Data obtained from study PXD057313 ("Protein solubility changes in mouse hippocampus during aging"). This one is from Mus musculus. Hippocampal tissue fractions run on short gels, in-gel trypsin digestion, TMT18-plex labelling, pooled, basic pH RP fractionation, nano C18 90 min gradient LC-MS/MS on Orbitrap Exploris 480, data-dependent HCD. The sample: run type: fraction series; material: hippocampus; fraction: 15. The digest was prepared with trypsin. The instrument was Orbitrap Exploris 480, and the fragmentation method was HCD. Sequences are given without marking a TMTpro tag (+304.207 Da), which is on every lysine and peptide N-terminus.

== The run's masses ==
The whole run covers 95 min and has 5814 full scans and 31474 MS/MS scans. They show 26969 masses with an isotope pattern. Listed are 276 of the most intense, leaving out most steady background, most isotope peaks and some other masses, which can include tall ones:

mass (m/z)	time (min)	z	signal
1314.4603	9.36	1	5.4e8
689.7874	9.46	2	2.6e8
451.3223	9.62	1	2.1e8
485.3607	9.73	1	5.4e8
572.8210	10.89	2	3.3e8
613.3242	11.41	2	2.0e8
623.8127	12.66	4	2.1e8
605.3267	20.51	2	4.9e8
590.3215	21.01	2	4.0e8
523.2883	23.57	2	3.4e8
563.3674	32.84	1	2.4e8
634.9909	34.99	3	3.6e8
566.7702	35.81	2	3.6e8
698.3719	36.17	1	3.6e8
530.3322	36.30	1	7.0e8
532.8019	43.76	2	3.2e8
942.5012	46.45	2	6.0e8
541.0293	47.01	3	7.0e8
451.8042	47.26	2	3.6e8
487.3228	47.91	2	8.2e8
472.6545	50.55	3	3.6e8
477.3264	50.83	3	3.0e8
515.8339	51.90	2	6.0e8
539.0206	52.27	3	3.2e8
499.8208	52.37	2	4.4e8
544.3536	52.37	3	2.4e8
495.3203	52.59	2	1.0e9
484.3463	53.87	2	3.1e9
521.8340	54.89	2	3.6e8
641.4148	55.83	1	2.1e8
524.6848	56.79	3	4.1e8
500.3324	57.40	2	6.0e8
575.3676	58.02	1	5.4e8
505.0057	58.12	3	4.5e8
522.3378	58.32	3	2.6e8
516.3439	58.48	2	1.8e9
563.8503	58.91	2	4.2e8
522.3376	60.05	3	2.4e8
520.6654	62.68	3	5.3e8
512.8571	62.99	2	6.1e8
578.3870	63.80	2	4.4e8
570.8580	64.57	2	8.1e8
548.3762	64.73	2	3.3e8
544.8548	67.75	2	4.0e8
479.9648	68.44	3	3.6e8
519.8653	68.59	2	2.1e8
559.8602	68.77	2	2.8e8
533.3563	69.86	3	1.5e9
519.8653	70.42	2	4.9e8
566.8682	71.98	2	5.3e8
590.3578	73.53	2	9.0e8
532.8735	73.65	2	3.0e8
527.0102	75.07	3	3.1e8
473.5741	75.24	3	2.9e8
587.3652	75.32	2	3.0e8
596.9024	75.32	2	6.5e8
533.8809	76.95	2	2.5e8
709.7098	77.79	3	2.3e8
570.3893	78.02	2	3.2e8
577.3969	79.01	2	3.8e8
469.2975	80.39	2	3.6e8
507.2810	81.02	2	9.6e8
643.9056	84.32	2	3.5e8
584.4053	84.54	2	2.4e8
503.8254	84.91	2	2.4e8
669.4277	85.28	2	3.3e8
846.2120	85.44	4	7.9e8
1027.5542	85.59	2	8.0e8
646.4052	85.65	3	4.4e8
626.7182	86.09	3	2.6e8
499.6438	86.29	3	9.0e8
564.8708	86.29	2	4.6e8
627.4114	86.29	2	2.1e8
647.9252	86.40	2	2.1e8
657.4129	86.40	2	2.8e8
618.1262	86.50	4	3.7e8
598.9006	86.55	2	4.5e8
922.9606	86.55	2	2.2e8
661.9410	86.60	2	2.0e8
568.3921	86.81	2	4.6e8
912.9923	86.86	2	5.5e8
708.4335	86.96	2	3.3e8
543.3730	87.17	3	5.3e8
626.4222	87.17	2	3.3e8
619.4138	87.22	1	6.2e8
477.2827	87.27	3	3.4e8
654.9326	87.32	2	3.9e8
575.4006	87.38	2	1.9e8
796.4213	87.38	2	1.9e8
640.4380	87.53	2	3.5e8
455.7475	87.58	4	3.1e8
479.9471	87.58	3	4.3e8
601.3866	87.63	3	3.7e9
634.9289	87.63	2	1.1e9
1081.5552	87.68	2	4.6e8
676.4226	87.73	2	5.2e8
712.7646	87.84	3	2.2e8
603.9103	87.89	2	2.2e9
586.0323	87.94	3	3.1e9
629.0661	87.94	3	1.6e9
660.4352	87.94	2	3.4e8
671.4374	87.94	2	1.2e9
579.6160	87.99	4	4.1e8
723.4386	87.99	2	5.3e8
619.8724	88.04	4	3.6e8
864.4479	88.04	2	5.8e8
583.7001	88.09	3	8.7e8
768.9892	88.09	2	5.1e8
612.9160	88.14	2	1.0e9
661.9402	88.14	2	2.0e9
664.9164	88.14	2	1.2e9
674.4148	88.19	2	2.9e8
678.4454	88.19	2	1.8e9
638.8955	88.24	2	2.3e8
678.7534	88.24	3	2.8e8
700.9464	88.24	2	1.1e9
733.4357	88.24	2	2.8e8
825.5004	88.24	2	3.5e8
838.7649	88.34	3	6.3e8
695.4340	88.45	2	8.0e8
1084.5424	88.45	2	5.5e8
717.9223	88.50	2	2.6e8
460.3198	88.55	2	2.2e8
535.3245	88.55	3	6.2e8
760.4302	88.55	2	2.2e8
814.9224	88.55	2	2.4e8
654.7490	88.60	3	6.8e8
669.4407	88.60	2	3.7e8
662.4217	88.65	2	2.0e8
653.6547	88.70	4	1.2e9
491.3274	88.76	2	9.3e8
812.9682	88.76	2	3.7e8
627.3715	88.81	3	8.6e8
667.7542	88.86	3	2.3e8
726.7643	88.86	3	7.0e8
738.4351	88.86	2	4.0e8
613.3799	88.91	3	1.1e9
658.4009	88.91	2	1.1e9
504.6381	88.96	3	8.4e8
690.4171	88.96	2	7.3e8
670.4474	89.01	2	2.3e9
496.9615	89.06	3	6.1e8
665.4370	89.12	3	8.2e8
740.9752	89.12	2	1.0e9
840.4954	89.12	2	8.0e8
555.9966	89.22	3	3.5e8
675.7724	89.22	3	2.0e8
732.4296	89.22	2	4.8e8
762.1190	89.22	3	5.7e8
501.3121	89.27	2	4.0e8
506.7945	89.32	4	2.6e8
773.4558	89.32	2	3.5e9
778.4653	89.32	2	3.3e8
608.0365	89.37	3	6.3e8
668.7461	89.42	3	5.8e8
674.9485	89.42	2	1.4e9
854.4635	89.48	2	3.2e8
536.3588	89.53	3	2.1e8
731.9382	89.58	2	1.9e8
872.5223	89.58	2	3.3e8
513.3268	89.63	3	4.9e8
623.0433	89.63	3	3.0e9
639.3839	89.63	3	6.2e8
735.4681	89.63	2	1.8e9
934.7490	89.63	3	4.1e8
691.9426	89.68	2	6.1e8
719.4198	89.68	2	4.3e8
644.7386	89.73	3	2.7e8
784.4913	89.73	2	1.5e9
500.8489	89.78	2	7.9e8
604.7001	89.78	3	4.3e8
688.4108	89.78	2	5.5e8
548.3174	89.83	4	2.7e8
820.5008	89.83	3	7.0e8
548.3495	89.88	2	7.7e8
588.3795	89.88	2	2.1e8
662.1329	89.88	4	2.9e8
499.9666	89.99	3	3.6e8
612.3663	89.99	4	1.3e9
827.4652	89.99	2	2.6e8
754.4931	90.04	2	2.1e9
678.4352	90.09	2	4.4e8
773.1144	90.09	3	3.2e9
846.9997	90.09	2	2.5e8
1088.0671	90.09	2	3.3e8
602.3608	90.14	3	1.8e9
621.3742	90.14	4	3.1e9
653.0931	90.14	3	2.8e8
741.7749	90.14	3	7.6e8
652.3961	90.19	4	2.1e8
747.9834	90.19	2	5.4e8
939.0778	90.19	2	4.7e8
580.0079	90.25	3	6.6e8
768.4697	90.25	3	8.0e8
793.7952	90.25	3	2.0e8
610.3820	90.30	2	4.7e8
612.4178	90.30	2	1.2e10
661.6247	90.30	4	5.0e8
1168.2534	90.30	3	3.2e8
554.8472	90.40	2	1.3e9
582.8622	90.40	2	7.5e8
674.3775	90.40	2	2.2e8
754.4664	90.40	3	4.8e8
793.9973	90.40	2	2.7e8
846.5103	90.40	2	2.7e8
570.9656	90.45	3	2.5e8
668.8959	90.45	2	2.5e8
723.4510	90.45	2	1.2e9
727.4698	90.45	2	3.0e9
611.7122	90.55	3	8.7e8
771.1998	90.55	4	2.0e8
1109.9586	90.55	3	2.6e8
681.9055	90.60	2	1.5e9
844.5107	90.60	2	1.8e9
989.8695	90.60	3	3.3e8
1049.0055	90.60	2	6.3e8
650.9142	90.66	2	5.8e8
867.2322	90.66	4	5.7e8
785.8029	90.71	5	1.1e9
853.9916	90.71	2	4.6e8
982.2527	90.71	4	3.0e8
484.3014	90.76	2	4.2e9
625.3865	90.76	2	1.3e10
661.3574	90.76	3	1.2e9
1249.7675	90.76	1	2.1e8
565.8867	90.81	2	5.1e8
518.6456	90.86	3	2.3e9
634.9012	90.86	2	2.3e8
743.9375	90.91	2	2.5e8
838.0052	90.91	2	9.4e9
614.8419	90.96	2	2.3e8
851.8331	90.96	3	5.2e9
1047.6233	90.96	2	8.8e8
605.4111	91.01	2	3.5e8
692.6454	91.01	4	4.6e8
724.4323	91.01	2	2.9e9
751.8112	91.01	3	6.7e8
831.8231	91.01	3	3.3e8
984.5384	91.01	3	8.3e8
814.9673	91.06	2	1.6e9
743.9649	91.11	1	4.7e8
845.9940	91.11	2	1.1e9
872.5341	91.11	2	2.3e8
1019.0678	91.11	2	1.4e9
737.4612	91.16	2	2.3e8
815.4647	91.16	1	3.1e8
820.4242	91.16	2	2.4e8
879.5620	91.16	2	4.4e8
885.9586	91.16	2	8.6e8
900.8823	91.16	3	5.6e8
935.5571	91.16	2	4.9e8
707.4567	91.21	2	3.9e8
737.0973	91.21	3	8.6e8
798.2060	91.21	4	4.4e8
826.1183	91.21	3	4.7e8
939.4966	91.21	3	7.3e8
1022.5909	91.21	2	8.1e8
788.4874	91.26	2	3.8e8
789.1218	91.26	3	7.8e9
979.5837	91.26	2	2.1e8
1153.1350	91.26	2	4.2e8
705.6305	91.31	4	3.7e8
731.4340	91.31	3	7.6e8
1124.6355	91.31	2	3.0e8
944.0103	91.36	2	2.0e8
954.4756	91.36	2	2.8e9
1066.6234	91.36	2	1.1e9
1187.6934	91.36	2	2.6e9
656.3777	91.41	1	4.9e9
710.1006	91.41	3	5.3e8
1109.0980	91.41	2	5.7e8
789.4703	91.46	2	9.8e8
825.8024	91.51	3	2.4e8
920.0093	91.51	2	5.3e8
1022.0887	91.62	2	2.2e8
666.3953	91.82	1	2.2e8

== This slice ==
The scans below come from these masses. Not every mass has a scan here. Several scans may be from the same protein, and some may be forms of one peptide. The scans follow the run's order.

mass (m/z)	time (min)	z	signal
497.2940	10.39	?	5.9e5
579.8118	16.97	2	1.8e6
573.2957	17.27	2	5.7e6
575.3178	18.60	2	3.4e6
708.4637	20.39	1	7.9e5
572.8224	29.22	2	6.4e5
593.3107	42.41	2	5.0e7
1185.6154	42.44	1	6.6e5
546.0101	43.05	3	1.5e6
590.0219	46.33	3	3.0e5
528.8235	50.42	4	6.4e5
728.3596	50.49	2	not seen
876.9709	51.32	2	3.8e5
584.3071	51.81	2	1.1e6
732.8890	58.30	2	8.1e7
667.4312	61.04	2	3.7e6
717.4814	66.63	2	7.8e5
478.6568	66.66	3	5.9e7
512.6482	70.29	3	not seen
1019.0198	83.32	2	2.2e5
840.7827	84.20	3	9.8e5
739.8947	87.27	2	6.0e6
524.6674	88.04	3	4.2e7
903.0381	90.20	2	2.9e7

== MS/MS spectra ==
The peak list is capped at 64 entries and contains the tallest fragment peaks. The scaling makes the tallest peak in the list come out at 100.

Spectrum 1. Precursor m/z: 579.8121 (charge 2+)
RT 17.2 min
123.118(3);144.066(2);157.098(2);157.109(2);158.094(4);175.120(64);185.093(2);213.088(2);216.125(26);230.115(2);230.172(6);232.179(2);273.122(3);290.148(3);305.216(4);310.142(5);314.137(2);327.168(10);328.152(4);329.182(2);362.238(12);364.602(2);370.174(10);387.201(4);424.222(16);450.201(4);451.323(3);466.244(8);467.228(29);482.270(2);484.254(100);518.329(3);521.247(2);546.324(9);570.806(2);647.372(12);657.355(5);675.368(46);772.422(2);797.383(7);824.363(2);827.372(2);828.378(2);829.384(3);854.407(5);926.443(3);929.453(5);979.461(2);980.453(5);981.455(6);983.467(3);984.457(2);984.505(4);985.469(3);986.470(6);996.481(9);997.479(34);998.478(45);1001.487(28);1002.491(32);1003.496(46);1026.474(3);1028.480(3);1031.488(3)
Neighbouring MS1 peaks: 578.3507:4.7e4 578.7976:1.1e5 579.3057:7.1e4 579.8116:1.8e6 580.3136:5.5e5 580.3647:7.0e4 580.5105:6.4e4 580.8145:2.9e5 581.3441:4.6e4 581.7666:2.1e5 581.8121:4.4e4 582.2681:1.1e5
Ranking:
1) GPSEPPDR (prob. 0.99)
Source protein: Gamma-aminobutyric acid type B receptor subunit 1 (Gabbr1, Q9WV18)
Peaks accounted for: 157.098 internal-PS-28, 157.109 y1-18, 158.094 y1-17, 175.120 y1, 185.093 internal-PS, 213.088 internal-PD, 273.122 y2-17, 290.148 y2, 305.216 tag ion, 310.142 internal-PPD, 314.137 internal-PSE, 362.238 b1, 370.174 y3-17, 387.201 y3, 466.244 y4-18, 467.228 y4-17, 484.254 y4, 518.329 a3, 546.324 b3, 570.806 precursor-18^2, 647.372 a4, 657.355 b4-18, 675.368 b4, 772.422 b5, 797.383 y7, 984.505 b7

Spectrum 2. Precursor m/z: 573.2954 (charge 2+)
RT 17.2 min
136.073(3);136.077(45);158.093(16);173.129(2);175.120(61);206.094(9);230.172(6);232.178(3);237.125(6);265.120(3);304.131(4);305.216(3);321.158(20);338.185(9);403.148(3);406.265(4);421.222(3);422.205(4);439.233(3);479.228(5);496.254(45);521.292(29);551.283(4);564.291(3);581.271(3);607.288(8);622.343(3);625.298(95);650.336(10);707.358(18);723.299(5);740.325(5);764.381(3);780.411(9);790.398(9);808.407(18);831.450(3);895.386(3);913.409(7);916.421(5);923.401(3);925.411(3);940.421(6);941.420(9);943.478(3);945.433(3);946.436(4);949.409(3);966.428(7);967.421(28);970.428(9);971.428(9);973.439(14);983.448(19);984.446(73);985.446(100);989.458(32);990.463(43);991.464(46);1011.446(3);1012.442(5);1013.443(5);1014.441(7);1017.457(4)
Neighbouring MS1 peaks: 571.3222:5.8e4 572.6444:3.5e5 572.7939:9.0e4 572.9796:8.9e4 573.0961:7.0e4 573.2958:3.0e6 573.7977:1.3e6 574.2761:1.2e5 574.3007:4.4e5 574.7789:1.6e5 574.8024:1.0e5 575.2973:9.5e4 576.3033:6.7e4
Ranking:
1) TDEGTYR (prob. 0.99)
Source protein: Neural cell adhesion molecule 1 (Ncam1, P13595)
Peaks accounted for: 136.077 immonium Y, 158.093 y1-17, 175.120 y1, 237.125 internal-TY-28, 265.120 internal-TY, 305.216 tag ion, 321.158 y2-17, 338.185 y2, 403.148 internal-DEGT, 406.265 b1, 421.222 y3-18, 422.205 y3-17, 439.233 y3, 479.228 y4-17, 496.254 y4, 521.292 b2, 564.291 precursor-18^2, 607.288 y5-18, 622.343 a3, 625.298 y5, 650.336 b3, 707.358 b4, 723.299 y6-17, 740.325 y6, 780.411 a5, 790.398 b5-18, 808.407 b5

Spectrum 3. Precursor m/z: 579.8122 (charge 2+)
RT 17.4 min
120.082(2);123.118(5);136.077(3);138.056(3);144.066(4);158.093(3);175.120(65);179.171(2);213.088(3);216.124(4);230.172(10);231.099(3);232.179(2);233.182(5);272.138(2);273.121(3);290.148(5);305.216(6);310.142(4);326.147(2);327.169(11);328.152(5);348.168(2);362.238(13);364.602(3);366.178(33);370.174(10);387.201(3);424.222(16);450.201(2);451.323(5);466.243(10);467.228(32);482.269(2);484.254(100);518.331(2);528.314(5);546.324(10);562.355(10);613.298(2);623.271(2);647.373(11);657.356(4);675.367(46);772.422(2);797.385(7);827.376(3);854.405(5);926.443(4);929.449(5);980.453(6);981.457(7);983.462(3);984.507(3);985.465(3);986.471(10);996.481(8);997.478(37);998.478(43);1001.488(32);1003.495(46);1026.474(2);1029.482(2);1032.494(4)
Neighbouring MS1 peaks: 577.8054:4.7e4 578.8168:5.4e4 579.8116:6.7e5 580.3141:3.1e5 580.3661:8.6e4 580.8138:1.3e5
Same precursor as scan 1 and at about the same time. The peaks in common include scan 1's b4, b5, b7, y1, y2, y3, y4 and y7.
Ranking:
1) GPSEPPDR (prob. 0.99)
Source protein: Gamma-aminobutyric acid type B receptor subunit 1 (Gabbr1, Q9WV18)
Peaks accounted for: 158.093 y1-17, 175.120 y1, 213.088 internal-PD, 272.138 y2-18, 273.121 y2-17, 290.148 y2, 305.216 tag ion, 310.142 internal-PPD, 362.238 b1, 370.174 y3-17, 387.201 y3, 466.243 y4-18, 467.228 y4-17, 484.254 y4, 518.331 a3, 528.314 b3-18, 546.324 b3, 613.298 y5, 623.271 internal-PSEPPD, 647.373 a4, 657.356 b4-18, 675.367 b4, 772.422 b5, 797.385 y7, 984.507 b7

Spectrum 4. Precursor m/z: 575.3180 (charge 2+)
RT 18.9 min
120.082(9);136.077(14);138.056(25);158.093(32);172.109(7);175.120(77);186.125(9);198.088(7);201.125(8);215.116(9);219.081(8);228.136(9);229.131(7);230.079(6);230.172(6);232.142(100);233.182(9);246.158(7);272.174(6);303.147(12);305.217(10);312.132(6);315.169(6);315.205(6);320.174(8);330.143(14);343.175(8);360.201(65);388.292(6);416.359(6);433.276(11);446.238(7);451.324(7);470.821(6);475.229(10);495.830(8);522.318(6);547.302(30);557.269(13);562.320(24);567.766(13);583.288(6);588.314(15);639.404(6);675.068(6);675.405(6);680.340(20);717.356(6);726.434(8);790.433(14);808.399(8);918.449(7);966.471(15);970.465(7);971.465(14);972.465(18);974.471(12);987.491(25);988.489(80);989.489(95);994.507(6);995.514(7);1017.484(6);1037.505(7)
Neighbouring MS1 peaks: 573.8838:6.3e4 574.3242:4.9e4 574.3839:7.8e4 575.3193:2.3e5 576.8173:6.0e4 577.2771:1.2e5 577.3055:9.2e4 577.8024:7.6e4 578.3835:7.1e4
Ranking:
1) QEIDNAR (prob. 0.99)
Source protein: Homer protein homolog 1 (Homer1, Q9Z2Y3)
Peaks accounted for: 158.093 y1-17, 175.120 y1, 229.131 y2-17, 246.158 y2, 305.217 tag ion, 343.175 y3-17, 360.201 y3, 433.276 b1, 475.229 y4, 562.320 b2, 588.314 y5, 675.405 b3, 717.356 y6, 790.433 b4

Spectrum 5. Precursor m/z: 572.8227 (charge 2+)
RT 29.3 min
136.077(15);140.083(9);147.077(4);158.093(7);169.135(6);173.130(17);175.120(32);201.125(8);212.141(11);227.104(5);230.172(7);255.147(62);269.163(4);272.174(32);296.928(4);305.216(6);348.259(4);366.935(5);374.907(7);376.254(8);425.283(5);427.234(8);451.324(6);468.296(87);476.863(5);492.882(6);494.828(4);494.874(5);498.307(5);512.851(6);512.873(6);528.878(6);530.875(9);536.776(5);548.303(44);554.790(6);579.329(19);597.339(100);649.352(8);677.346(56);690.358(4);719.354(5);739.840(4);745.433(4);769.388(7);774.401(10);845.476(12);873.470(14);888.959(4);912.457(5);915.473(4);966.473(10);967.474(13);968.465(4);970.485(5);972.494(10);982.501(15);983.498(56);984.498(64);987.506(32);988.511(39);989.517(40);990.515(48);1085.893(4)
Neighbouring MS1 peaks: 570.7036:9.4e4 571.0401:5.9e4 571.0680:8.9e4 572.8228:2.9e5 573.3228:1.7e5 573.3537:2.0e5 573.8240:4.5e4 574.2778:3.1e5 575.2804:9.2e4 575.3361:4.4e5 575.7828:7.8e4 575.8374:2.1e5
Ranking:
1) AGDEPVPR (prob. 0.98)
Source protein: Capping protein-inhibiting regulator of actin dynamics (Cracd, Q5PR69)
Peaks accounted for: 158.093 y1-17, 175.120 y1, 227.104 internal-EP, 255.147 y2-17, 272.174 y2, 305.216 tag ion, 348.259 a1, 376.254 b1, 468.296 y4, 548.303 b3, 579.329 y5-18, 597.339 y5, 649.352 a4, 677.346 b4, 769.388 y7, 774.401 b5, 845.476 a6, 873.470 b6

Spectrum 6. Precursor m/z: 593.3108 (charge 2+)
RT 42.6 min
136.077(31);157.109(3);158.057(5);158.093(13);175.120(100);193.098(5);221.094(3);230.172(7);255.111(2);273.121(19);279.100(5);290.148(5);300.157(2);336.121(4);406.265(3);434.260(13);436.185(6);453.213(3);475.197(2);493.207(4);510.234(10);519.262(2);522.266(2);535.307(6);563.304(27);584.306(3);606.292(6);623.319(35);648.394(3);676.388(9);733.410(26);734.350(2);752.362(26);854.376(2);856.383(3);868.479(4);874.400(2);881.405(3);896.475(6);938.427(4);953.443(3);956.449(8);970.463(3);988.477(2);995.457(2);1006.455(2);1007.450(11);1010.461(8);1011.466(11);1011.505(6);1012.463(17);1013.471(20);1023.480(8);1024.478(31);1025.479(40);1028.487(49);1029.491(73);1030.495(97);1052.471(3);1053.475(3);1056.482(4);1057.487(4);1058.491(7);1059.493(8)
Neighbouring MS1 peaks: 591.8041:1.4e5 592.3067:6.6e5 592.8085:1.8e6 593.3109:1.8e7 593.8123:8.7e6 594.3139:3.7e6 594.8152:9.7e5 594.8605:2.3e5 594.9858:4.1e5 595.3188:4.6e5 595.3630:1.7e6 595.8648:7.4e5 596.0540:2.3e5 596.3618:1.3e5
Ranking:
1) EELGYDR (prob. 0.99)
Source protein: Dentin matrix acidic phosphoprotein 1 (Dmp1, O55188) (or a close relative)
Peaks accounted for: 136.077 immonium Y, 157.109 y1-18, 158.093 y1-17, 175.120 y1, 193.098 internal-GY-28, 221.094 internal-GY, 273.121 y2-17, 279.100 internal-YD, 290.148 y2, 300.157 internal-ELG, 336.121 internal-GYD, 406.265 a1, 434.260 b1, 436.185 y3-17, 453.213 y3, 493.207 y4-17, 510.234 y4, 535.307 a2, 563.304 b2, 584.306 precursor-18^2, 606.292 y5-17, 623.319 y5, 648.394 a3, 676.388 b3, 733.410 b4, 734.350 y6-18, 752.362 y6, 868.479 a5, 896.475 b5, 1011.505 b6

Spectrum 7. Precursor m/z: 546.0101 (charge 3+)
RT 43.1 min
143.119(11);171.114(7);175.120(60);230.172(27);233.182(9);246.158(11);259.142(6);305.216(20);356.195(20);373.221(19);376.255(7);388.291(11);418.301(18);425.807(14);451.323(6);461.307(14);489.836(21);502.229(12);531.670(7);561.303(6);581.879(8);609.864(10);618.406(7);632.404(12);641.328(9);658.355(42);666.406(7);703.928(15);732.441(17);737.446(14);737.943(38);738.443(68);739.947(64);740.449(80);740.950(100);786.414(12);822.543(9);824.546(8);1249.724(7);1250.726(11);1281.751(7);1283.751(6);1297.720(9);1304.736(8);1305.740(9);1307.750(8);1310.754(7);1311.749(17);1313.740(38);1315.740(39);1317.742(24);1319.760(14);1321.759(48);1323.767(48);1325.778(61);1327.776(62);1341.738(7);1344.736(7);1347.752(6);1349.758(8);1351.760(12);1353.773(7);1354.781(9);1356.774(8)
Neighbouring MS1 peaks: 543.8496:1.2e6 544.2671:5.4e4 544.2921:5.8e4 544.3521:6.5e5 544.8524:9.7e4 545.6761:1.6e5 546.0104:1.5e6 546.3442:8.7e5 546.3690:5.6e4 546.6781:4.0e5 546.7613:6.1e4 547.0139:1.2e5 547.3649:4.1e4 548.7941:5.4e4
Ranking:
1) LKQPSTPTR (prob. 0.99)
Source protein: Dual specificity mitogen-activated protein kinase kinase 2 (Map2k2, Q63932)
Peaks accounted for: 175.120 y1, 259.142 y2-17, 305.216 tag ion, 356.195 y3-17, 373.221 y3, 418.301 b1, 425.807 b2^2, 489.836 b3^2, 561.303 y5, 581.879 b5^2, 609.864 y8^2, 632.404 b6^2, 641.328 y6-17, 658.355 y6, 786.414 y7

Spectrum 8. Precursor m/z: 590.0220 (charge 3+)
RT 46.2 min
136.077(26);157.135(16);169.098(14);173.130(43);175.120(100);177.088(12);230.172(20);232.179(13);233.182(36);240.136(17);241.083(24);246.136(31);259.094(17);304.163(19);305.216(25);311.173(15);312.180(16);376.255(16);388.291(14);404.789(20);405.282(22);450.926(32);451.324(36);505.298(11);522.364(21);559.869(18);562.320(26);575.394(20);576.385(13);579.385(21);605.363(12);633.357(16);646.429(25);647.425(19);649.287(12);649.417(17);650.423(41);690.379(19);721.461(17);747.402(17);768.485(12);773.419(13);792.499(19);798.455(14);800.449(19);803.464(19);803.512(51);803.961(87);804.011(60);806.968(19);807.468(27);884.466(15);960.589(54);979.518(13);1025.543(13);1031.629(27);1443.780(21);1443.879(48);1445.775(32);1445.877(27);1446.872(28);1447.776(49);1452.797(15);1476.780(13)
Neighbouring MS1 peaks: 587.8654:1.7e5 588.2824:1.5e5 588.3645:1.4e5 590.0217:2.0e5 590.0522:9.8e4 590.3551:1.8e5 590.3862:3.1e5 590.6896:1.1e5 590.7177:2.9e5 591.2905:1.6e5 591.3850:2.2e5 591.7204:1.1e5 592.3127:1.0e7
Ranking:
1) FKHTSAALER (prob. 0.90)
Source protein: Phosphatase and actin regulator 1 (Phactr1, Q2M3X8)
Peaks accounted for: 175.120 y1, 304.163 y2, 305.216 tag ion, 605.363 b5^2, 747.402 y7, 884.466 y8, 1446.872 b8-18

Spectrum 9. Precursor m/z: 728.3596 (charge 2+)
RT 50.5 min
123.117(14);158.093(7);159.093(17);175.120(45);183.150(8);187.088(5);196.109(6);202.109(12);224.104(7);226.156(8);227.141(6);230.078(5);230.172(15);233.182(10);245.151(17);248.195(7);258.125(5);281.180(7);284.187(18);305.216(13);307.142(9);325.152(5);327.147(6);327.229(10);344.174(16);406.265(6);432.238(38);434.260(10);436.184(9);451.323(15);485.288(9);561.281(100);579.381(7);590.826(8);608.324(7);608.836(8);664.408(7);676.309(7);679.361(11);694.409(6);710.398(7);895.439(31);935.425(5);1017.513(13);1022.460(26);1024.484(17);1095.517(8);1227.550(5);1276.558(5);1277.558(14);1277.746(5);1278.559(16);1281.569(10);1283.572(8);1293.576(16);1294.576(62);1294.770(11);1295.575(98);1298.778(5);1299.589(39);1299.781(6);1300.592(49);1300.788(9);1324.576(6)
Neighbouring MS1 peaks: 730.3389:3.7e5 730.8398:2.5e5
Ranking:
1) ESSATDEAWR (prob. 0.99)
Source protein: Nuclear pore complex protein Nup160 (Nup160, Q9Z0W3)
Peaks accounted for: 158.093 y1-17, 159.093 immonium W, 175.120 y1, 305.216 tag ion, 344.174 y2-17, 406.265 a1, 432.238 y3, 434.260 b1, 561.281 y4, 608.324 b3, 676.309 y5, 679.361 b4, 895.439 b6, 935.425 y8, 1022.460 y9, 1024.484 b7, 1095.517 b8

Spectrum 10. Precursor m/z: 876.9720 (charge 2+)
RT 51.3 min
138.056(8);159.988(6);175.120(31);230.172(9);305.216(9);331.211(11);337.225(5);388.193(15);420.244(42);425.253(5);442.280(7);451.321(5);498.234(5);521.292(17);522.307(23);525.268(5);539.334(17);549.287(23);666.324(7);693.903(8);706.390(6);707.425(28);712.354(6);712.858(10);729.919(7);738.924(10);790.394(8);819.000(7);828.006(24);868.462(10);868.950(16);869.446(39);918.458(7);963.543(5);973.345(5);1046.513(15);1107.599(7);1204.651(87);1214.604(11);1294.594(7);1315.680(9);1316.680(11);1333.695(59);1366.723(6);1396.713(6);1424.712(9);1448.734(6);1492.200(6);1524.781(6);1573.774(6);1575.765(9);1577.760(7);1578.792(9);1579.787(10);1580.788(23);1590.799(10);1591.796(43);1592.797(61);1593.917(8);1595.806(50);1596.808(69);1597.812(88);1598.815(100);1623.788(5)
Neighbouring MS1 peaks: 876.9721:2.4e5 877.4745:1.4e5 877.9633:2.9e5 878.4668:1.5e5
Ranking:
1) DEPGSQQPAPGPIR (prob. 0.99)
Source protein: Methenyltetrahydrofolate synthase domain-containing protein (Mthfsd, Q3URQ7)
Peaks accounted for: 175.120 y1, 305.216 tag ion, 420.244 b1, 425.253 y4-17, 442.280 y4, 498.234 internal-PGSQQ, 521.292 a2, 522.307 y5-17, 539.334 y5, 549.287 b2, 707.425 y7, 790.394 b5, 868.462 precursor-17^2, 918.458 b6, 963.543 y9, 1046.513 b7, 1107.599 y11, 1204.651 y12, 1214.604 b9, 1315.680 y13-18, 1316.680 y13-17, 1333.695 y13
Likely co-fragmented peptide: RSENEEFVEVGR (2+, m/z 877.96): 331.211 y3, 706.390 y6, 1294.594 y11, 1424.712 b9

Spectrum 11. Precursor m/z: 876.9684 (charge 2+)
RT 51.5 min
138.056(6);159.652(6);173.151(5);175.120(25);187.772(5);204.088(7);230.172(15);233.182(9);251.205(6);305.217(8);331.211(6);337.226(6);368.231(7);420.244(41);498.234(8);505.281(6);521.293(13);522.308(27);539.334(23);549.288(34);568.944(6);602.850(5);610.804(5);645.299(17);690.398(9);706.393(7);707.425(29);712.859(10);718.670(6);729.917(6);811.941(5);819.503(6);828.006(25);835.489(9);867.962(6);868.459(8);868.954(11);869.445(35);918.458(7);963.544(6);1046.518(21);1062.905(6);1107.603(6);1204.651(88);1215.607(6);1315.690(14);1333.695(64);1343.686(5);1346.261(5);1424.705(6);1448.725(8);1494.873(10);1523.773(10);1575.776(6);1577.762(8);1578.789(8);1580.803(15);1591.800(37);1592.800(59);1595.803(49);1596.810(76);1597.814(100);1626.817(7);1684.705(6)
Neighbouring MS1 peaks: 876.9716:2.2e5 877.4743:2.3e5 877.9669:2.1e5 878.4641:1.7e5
Same precursor as scan 10 and at about the same time. The peaks in common include scan 10's b7, y1, y5, y7, y9, y11, y12 and y13.
Ranking:
1) DEPGSQQPAPGPIR (prob. 0.99)
Source protein: Methenyltetrahydrofolate synthase domain-containing protein (Mthfsd, Q3URQ7)
Peaks accounted for: 175.120 y1, 305.217 tag ion, 368.231 y3-17, 420.244 b1, 498.234 internal-PGSQQ, 521.293 a2, 522.308 y5-17, 539.334 y5, 549.288 b2, 690.398 y7-17, 707.425 y7, 835.489 y8, 867.962 precursor-18^2, 868.459 precursor-17^2, 868.954 precursor-17^2 13C, 918.458 b6, 963.544 y9, 1046.518 b7, 1107.603 y11, 1204.651 y12, 1315.690 y13-18, 1333.695 y13
Likely co-fragmented peptide: RSENEEFVEVGR (2+, m/z 877.96): 331.211 y3, 706.393 y6, 1424.705 b9, 1523.773 b10, 1580.803 b11

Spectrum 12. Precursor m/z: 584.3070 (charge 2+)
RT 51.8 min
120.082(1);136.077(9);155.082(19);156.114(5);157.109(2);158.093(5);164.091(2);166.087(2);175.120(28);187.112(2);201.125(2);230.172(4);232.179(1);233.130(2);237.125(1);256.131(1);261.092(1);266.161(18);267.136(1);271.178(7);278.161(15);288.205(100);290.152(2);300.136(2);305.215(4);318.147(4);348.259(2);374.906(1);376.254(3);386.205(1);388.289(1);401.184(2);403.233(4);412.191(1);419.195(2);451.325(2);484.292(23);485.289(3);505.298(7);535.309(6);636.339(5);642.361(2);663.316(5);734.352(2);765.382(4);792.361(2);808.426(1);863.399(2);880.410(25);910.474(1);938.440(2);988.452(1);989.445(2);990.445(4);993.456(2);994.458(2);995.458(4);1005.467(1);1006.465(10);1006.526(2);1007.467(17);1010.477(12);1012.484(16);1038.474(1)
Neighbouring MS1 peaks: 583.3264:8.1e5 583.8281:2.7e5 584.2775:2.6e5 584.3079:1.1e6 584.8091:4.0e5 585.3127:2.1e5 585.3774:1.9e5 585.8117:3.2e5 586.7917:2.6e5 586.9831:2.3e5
Ranking:
1) AEMEDIR (prob. 0.99)
Source protein: Microtubule cross-linking factor 1 (Mtcl1, Q3UHU5)
Peaks accounted for: 157.109 y1-18, 158.093 y1-17, 175.120 y1, 261.092 internal-EM, 271.178 y2-17, 288.205 y2, 305.215 tag ion, 348.259 a1, 376.254 b1, 386.205 y3-17, 403.233 y3, 505.298 b2, 636.339 b3, 663.316 y5, 765.382 b4, 792.361 y6, 880.410 b5

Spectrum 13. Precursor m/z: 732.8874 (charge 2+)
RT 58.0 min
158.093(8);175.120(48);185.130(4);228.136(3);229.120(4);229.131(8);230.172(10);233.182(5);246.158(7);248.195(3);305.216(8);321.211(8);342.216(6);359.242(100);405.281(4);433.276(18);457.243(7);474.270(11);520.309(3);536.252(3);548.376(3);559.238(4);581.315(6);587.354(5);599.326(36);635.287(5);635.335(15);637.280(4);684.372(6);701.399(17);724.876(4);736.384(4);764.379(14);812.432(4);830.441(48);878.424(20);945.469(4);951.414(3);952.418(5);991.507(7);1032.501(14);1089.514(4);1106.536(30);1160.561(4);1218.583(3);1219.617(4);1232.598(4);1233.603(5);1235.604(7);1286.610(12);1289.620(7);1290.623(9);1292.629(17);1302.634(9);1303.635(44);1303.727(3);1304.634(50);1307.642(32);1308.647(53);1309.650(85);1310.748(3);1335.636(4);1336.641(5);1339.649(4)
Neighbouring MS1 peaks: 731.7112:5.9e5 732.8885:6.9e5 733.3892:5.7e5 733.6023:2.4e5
Ranking:
1) QSDENLDLAR (prob. 0.99)
Source protein: Lon protease homolog, mitochondrial (Lonp1, Q8CGK3)
Peaks accounted for: 158.093 y1-17, 175.120 y1, 185.130 internal-LA, 228.136 internal-NL, 229.120 internal-LD, 229.131 y2-17, 246.158 y2, 305.216 tag ion, 342.216 y3-17, 359.242 y3, 405.281 a1, 433.276 b1, 457.243 y4-17, 474.270 y4, 520.309 b2, 587.354 y5, 635.335 b3, 684.372 y6-17, 701.399 y6, 736.384 a4, 764.379 b4, 812.432 y7-18, 830.441 y7, 878.424 b5, 945.469 y8, 991.507 b6, 1032.501 y9, 1089.514 b7-17, 1106.536 b7, 1219.617 b8

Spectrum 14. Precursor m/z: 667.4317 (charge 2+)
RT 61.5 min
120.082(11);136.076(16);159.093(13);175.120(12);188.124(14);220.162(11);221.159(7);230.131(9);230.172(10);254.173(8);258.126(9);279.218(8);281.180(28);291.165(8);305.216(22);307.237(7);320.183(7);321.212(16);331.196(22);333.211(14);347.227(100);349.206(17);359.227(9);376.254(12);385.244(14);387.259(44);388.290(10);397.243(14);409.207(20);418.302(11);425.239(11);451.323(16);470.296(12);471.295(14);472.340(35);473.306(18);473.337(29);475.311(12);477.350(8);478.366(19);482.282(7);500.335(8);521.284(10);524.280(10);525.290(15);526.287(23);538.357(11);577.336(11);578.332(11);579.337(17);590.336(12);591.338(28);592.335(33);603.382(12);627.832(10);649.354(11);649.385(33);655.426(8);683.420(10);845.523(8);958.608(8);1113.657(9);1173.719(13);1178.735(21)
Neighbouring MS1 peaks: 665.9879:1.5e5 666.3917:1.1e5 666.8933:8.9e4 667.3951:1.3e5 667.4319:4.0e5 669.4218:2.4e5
Ranking:
1) ALGHLSK (prob. 0.90)
Source protein: Elongator complex protein 1 (Elp1, Q7TT37)
Peaks accounted for: 305.216 tag ion, 333.211 b4-18^2, 376.254 b1, 451.323 y1, 471.295 y6-17^2, 538.357 y2, 655.426 a4, 683.420 b4, 845.523 y5, 958.608 y6

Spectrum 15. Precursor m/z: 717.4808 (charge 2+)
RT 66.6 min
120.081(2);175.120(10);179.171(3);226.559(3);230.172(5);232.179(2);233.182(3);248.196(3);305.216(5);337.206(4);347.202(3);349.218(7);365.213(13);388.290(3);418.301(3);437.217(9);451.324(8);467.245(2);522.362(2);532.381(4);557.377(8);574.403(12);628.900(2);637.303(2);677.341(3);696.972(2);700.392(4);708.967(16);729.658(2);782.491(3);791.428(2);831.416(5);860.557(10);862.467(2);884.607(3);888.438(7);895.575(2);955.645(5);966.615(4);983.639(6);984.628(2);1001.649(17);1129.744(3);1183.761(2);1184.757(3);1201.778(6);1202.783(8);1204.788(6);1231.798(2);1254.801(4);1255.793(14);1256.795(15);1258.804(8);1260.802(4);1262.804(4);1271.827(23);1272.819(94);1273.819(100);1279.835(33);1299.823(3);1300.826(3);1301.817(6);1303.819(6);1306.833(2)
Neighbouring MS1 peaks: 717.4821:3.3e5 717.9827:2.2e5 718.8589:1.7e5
Ranking:
1) IRPQLAK (prob. 0.90)
Source protein: Kinesin-like protein KIF21A (Kif21a, Q9QXL2)
Peaks accounted for: 305.216 tag ion, 418.301 b1, 451.324 y1, 522.362 y2, 557.377 b2-17, 574.403 b2, 708.967 precursor-17^2, 782.491 b4-17, 860.557 y5, 895.575 b5-17, 955.645 a6, 966.615 b6-17, 983.639 b6

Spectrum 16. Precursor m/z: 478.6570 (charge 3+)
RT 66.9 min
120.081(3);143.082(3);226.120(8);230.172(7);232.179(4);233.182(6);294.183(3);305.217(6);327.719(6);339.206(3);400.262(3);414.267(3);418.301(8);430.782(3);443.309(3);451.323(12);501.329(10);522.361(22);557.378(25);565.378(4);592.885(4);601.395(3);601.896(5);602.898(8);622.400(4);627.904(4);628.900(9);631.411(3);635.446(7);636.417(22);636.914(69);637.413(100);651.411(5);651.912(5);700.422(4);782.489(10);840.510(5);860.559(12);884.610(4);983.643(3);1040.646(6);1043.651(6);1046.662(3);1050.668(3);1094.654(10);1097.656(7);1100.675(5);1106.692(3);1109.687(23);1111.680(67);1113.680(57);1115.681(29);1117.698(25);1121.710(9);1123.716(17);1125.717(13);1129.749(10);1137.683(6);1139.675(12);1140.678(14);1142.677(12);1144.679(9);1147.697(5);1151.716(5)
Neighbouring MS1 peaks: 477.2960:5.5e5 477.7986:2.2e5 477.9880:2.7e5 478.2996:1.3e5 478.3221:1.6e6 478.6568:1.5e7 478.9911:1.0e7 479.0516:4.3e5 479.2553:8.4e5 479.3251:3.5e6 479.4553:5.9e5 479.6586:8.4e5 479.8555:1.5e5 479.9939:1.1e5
Same neutral mass as scan 15, in a different charge state and at about the same time. Recurring here: scan 15's b1, b6, y1, y2 and y5.
Ranking:
1) IRPQLAK (prob. 0.90)
Source protein: Kinesin-like protein KIF21A (Kif21a, Q9QXL2)
Peaks accounted for: 305.217 tag ion, 327.719 b3-17^2, 400.262 b4^2, 418.301 b1, 430.782 y5^2, 451.323 y1, 522.361 y2, 557.378 b2-17, 635.446 y3, 782.489 b4-17, 860.559 y5, 983.643 b6

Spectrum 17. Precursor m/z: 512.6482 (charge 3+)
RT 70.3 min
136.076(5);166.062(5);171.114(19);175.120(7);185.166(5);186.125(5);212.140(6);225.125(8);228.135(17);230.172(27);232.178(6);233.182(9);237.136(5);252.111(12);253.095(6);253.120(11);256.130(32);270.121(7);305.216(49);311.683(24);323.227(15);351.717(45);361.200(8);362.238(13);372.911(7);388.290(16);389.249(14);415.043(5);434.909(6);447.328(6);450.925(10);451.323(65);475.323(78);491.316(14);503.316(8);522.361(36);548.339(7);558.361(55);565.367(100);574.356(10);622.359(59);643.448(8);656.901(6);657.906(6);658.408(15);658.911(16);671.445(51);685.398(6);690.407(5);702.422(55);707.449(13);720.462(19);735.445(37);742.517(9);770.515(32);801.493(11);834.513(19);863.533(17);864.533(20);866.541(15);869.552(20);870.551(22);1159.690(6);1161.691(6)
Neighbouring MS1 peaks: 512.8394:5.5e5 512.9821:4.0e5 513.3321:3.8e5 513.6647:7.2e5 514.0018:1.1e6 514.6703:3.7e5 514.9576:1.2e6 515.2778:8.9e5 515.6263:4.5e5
Ranking:
1) GLM[Oxidation]LVHNK (prob. 0.99)
Source protein: Glucosamine-6-phosphate deaminase 1 (Gnpda1, O88958)
Peaks accounted for: 305.216 tag ion, 351.717 y3^2, 362.238 b1, 447.328 a2, 451.323 y1, 475.323 b2, 491.316 precursor-64^3, 548.339 y2-17, 558.361 b3-64, 565.367 y2, 622.359 b3, 671.445 b4-64, 685.398 y3-17, 702.422 y3, 707.449 a4, 735.445 b4, 770.515 b5-64, 801.493 y4, 834.513 b5

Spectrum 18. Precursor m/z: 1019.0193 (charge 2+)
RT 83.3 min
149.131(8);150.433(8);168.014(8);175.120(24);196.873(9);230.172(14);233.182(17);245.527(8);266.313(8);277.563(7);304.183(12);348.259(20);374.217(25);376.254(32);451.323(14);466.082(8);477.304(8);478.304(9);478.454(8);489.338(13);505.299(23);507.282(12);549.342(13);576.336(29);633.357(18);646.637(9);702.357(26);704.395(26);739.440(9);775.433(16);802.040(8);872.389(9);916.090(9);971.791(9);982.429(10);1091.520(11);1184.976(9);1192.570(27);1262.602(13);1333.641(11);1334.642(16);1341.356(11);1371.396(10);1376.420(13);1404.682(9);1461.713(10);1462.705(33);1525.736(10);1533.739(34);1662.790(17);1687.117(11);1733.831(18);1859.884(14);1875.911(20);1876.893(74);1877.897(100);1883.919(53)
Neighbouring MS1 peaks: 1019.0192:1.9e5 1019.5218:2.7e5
Ranking:
1) AEAGAAATTASEAGAEAGAR (prob. 0.90)
Source protein: Armadillo repeat containing, X-linked 4 (Armcx4, E9PWM3)
Peaks accounted for: 175.120 y1, 348.259 a1, 374.217 y4, 376.254 b1, 477.304 a2, 505.299 b2, 576.336 b3, 633.357 b4, 702.357 y8, 704.395 b5, 775.433 b6, 1262.602 y14, 1333.641 y15, 1334.642 y15 13C, 1404.682 y16, 1461.713 y17

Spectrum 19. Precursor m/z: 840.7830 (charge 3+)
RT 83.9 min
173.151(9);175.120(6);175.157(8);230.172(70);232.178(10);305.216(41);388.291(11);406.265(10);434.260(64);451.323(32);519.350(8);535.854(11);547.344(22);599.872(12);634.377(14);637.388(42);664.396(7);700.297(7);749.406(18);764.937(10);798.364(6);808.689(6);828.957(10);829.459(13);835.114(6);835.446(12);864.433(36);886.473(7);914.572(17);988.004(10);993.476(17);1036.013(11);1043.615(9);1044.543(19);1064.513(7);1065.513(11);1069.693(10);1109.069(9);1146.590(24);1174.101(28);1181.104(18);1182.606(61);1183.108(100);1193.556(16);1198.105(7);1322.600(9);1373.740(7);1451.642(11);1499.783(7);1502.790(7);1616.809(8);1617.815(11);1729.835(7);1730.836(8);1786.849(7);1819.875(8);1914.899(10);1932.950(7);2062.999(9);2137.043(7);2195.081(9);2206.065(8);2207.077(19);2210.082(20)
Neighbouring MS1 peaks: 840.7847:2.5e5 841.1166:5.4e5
Ranking:
1) EISDDEAEEEKGEK (prob. 0.99)
Source protein: Heat shock protein HSP 90-beta (Hsp90ab1, P11499)
Peaks accounted for: 305.216 tag ion, 406.265 a1, 434.260 b1, 451.323 y1, 519.350 a2, 547.344 b2, 599.872 y5^2, 634.377 b3, 637.388 y3, 664.396 y6^2, 749.406 b4, 828.957 y9^2, 829.459 y9^2 13C, 864.433 b5, 886.473 y10^2, 993.476 b6, 1064.513 b7, 1069.693 y4, 1193.556 b8, 1322.600 b9, 1451.642 b10

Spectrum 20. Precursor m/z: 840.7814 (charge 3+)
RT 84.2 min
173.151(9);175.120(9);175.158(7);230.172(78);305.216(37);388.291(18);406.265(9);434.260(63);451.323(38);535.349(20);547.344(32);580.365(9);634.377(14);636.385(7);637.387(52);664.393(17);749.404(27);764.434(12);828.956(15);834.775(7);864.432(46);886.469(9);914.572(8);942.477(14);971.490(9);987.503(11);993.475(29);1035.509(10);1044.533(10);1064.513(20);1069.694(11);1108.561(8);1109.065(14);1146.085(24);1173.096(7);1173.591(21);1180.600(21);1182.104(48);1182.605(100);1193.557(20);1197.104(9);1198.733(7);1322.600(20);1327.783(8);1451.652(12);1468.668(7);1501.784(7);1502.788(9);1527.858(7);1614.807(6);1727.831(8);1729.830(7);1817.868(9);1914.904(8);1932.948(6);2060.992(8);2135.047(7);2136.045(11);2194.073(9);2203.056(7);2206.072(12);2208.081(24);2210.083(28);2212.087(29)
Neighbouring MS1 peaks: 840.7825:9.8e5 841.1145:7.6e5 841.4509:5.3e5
The same precursor as scan 19 and at about the same time. Recurring here: scan 19's b9, b10, y1, y3, y4, y6^2, y9^2 and y10^2.
Ranking:
1) EISDDEAEEEKGEK (prob. 0.99)
Source protein: Heat shock protein HSP 90-beta (Hsp90ab1, P11499)
Peaks accounted for: 305.216 tag ion, 406.265 a1, 434.260 b1, 451.323 y1, 535.349 y4^2, 547.344 b2, 580.365 y2, 634.377 b3, 637.387 y3, 664.393 y6^2, 749.404 b4, 764.434 y8^2, 828.956 y9^2, 834.775 precursor-18^3, 864.432 b5, 886.469 y10^2, 942.477 b11^2, 987.503 y12^2, 993.475 b6, 1035.509 b13^2, 1064.513 b7, 1069.694 y4, 1193.557 b8, 1198.733 y5, 1322.600 b9, 1327.783 y6, 1451.652 b10, 1527.858 y8

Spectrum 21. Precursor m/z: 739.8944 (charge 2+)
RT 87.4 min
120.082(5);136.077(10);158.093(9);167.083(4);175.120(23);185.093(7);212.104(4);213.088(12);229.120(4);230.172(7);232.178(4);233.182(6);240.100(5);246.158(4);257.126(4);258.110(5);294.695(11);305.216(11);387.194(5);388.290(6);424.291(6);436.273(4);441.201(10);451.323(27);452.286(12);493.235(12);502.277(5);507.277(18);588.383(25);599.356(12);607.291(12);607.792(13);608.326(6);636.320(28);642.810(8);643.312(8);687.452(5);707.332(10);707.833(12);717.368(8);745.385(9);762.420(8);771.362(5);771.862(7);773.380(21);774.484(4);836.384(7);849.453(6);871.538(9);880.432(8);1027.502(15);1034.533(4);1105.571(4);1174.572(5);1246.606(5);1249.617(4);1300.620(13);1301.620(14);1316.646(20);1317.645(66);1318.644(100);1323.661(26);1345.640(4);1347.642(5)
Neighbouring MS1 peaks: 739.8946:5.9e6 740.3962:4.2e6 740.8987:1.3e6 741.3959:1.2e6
Ranking:
1) FFYSQGAQAR (prob. 0.99)
Source protein: Phosphatase and actin regulator 1 (Phactr1, Q2M3X8)
Peaks accounted for: 120.082 immonium F, 136.077 immonium Y, 158.093 y1-17, 175.120 y1, 246.158 y2, 305.216 tag ion, 424.291 a1, 452.286 b1, 502.277 y5, 599.356 b2, 717.368 y7, 762.420 b3, 849.453 b4, 880.432 y8, 1027.502 y9, 1034.533 b6, 1105.571 b7

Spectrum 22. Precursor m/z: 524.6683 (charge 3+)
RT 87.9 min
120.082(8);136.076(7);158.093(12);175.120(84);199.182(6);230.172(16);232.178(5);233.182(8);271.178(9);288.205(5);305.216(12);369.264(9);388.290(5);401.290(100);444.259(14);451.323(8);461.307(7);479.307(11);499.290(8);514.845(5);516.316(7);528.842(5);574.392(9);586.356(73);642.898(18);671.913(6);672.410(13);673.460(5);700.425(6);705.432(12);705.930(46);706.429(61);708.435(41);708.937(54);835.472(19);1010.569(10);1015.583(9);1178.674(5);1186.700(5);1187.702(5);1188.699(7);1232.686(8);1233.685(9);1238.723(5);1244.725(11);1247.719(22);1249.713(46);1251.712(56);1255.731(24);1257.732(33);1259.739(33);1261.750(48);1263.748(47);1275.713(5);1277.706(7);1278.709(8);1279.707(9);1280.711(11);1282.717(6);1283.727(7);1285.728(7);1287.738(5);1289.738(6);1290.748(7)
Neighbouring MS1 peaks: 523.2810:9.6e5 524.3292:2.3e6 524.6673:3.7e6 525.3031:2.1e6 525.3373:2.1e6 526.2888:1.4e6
Ranking:
1) KYGVDLIR (prob. 0.99)
Source protein: WD repeat-containing protein 82 (Wdr82, Q8BFQ4)
Peaks accounted for: 136.076 immonium Y, 158.093 y1-17, 175.120 y1, 271.178 y2-17, 288.205 y2, 305.216 tag ion, 369.264 b1^2, 401.290 y3, 479.307 b3^2, 499.290 y4-17, 516.316 y4, 528.842 b4^2, 586.356 b5^2, 642.898 b6^2, 672.410 y6, 835.472 y7

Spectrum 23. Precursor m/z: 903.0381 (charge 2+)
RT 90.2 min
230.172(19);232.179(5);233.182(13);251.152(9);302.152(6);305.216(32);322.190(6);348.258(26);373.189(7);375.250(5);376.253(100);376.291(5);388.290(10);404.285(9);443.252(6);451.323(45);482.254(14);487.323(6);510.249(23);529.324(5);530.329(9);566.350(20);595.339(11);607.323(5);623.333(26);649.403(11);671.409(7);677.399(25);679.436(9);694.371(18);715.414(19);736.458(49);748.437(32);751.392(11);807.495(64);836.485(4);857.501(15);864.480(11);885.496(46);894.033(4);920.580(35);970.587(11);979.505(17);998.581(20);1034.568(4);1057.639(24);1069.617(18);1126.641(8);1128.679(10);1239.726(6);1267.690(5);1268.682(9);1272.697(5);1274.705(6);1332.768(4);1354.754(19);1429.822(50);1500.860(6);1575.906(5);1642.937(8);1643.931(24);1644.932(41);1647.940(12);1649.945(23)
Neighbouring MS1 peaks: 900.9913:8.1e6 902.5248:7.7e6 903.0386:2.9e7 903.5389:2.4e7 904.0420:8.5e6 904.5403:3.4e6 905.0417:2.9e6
Ranking:
1) APGFAHLAGLDK (prob. 0.99)
Source protein: NADH dehydrogenase [ubiquinone] iron-sulfur protein 2, mitochondrial (Ndufs2, Q91WD5)
Peaks accounted for: 251.152 internal-HL, 302.152 internal-PGF, 305.216 tag ion, 322.190 internal-AHL, 348.258 a1, 373.189 internal-PGFA, 376.253 b1, 443.252 b6^2, 451.323 y1, 510.249 internal-PGFAH, 529.324 y7^2, 530.329 b3, 566.350 y2, 623.333 internal-PGFAHL, 649.403 a4, 677.399 b4, 679.436 y3, 715.414 y11^2, 736.458 y4, 748.437 b5, 807.495 y5, 857.501 a6, 885.496 b6, 894.033 precursor-18^2, 920.580 y6, 970.587 a7, 998.581 b7, 1057.639 y7, 1069.617 b8, 1126.641 b9, 1128.679 y8, 1239.726 b10, 1332.768 y10, 1354.754 b11, 1429.822 y11

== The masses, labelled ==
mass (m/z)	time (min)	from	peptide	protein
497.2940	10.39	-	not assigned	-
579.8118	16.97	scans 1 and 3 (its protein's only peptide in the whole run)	GPSEPPDR	Gabbr1 (rests on one peptide)
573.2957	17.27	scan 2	TDEGTYR	Ncam1
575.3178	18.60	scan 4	QEIDNAR	Homer1
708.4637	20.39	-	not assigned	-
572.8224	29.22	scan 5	AGDEPVPR	Cracd
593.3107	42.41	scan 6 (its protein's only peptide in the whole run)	EELGYDR	Dmp1 (or a close relative) (rests on one peptide)
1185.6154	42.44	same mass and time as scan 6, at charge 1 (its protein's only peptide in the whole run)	EELGYDR	Dmp1 (or a close relative) (rests on one peptide)
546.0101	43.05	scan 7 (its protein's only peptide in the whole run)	LKQPSTPTR	Map2k2 (rests on one peptide)
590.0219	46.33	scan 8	FKHTSAALER	Phactr1
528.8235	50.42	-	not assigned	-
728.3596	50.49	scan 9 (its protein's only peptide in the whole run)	ESSATDEAWR	Nup160 (rests on one peptide)
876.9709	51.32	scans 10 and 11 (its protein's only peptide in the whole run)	DEPGSQQPAPGPIR	Mthfsd (rests on one peptide)
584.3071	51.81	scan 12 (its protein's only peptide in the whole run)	AEMEDIR	Mtcl1 (rests on one peptide)
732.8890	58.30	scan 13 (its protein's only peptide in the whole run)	QSDENLDLAR	Lonp1 (rests on one peptide)
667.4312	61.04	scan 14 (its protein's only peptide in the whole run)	ALGHLSK	Elp1 (rests on one peptide)
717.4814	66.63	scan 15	IRPQLAK	Kif21a
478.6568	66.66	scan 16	IRPQLAK	Kif21a
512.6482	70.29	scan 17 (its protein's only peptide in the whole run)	GLM[Oxidation]LVHNK	Gnpda1 (rests on one peptide)
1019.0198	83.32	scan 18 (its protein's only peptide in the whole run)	AEAGAAATTASEAGAEAGAR	Armcx4 (rests on one peptide)
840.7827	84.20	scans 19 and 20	EISDDEAEEEKGEK	Hsp90ab1
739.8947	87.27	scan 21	FFYSQGAQAR	Phactr1
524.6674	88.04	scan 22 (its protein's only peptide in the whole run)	KYGVDLIR	Wdr82 (rests on one peptide)
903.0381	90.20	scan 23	APGFAHLAGLDK	Ndufs2

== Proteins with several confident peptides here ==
- Scans 8 and 21: 2 peptides of Phosphatase and actin regulator 1 (Phactr1, Q2M3X8). These scans cover residues 27-36 and 133-142 of its 580 residues.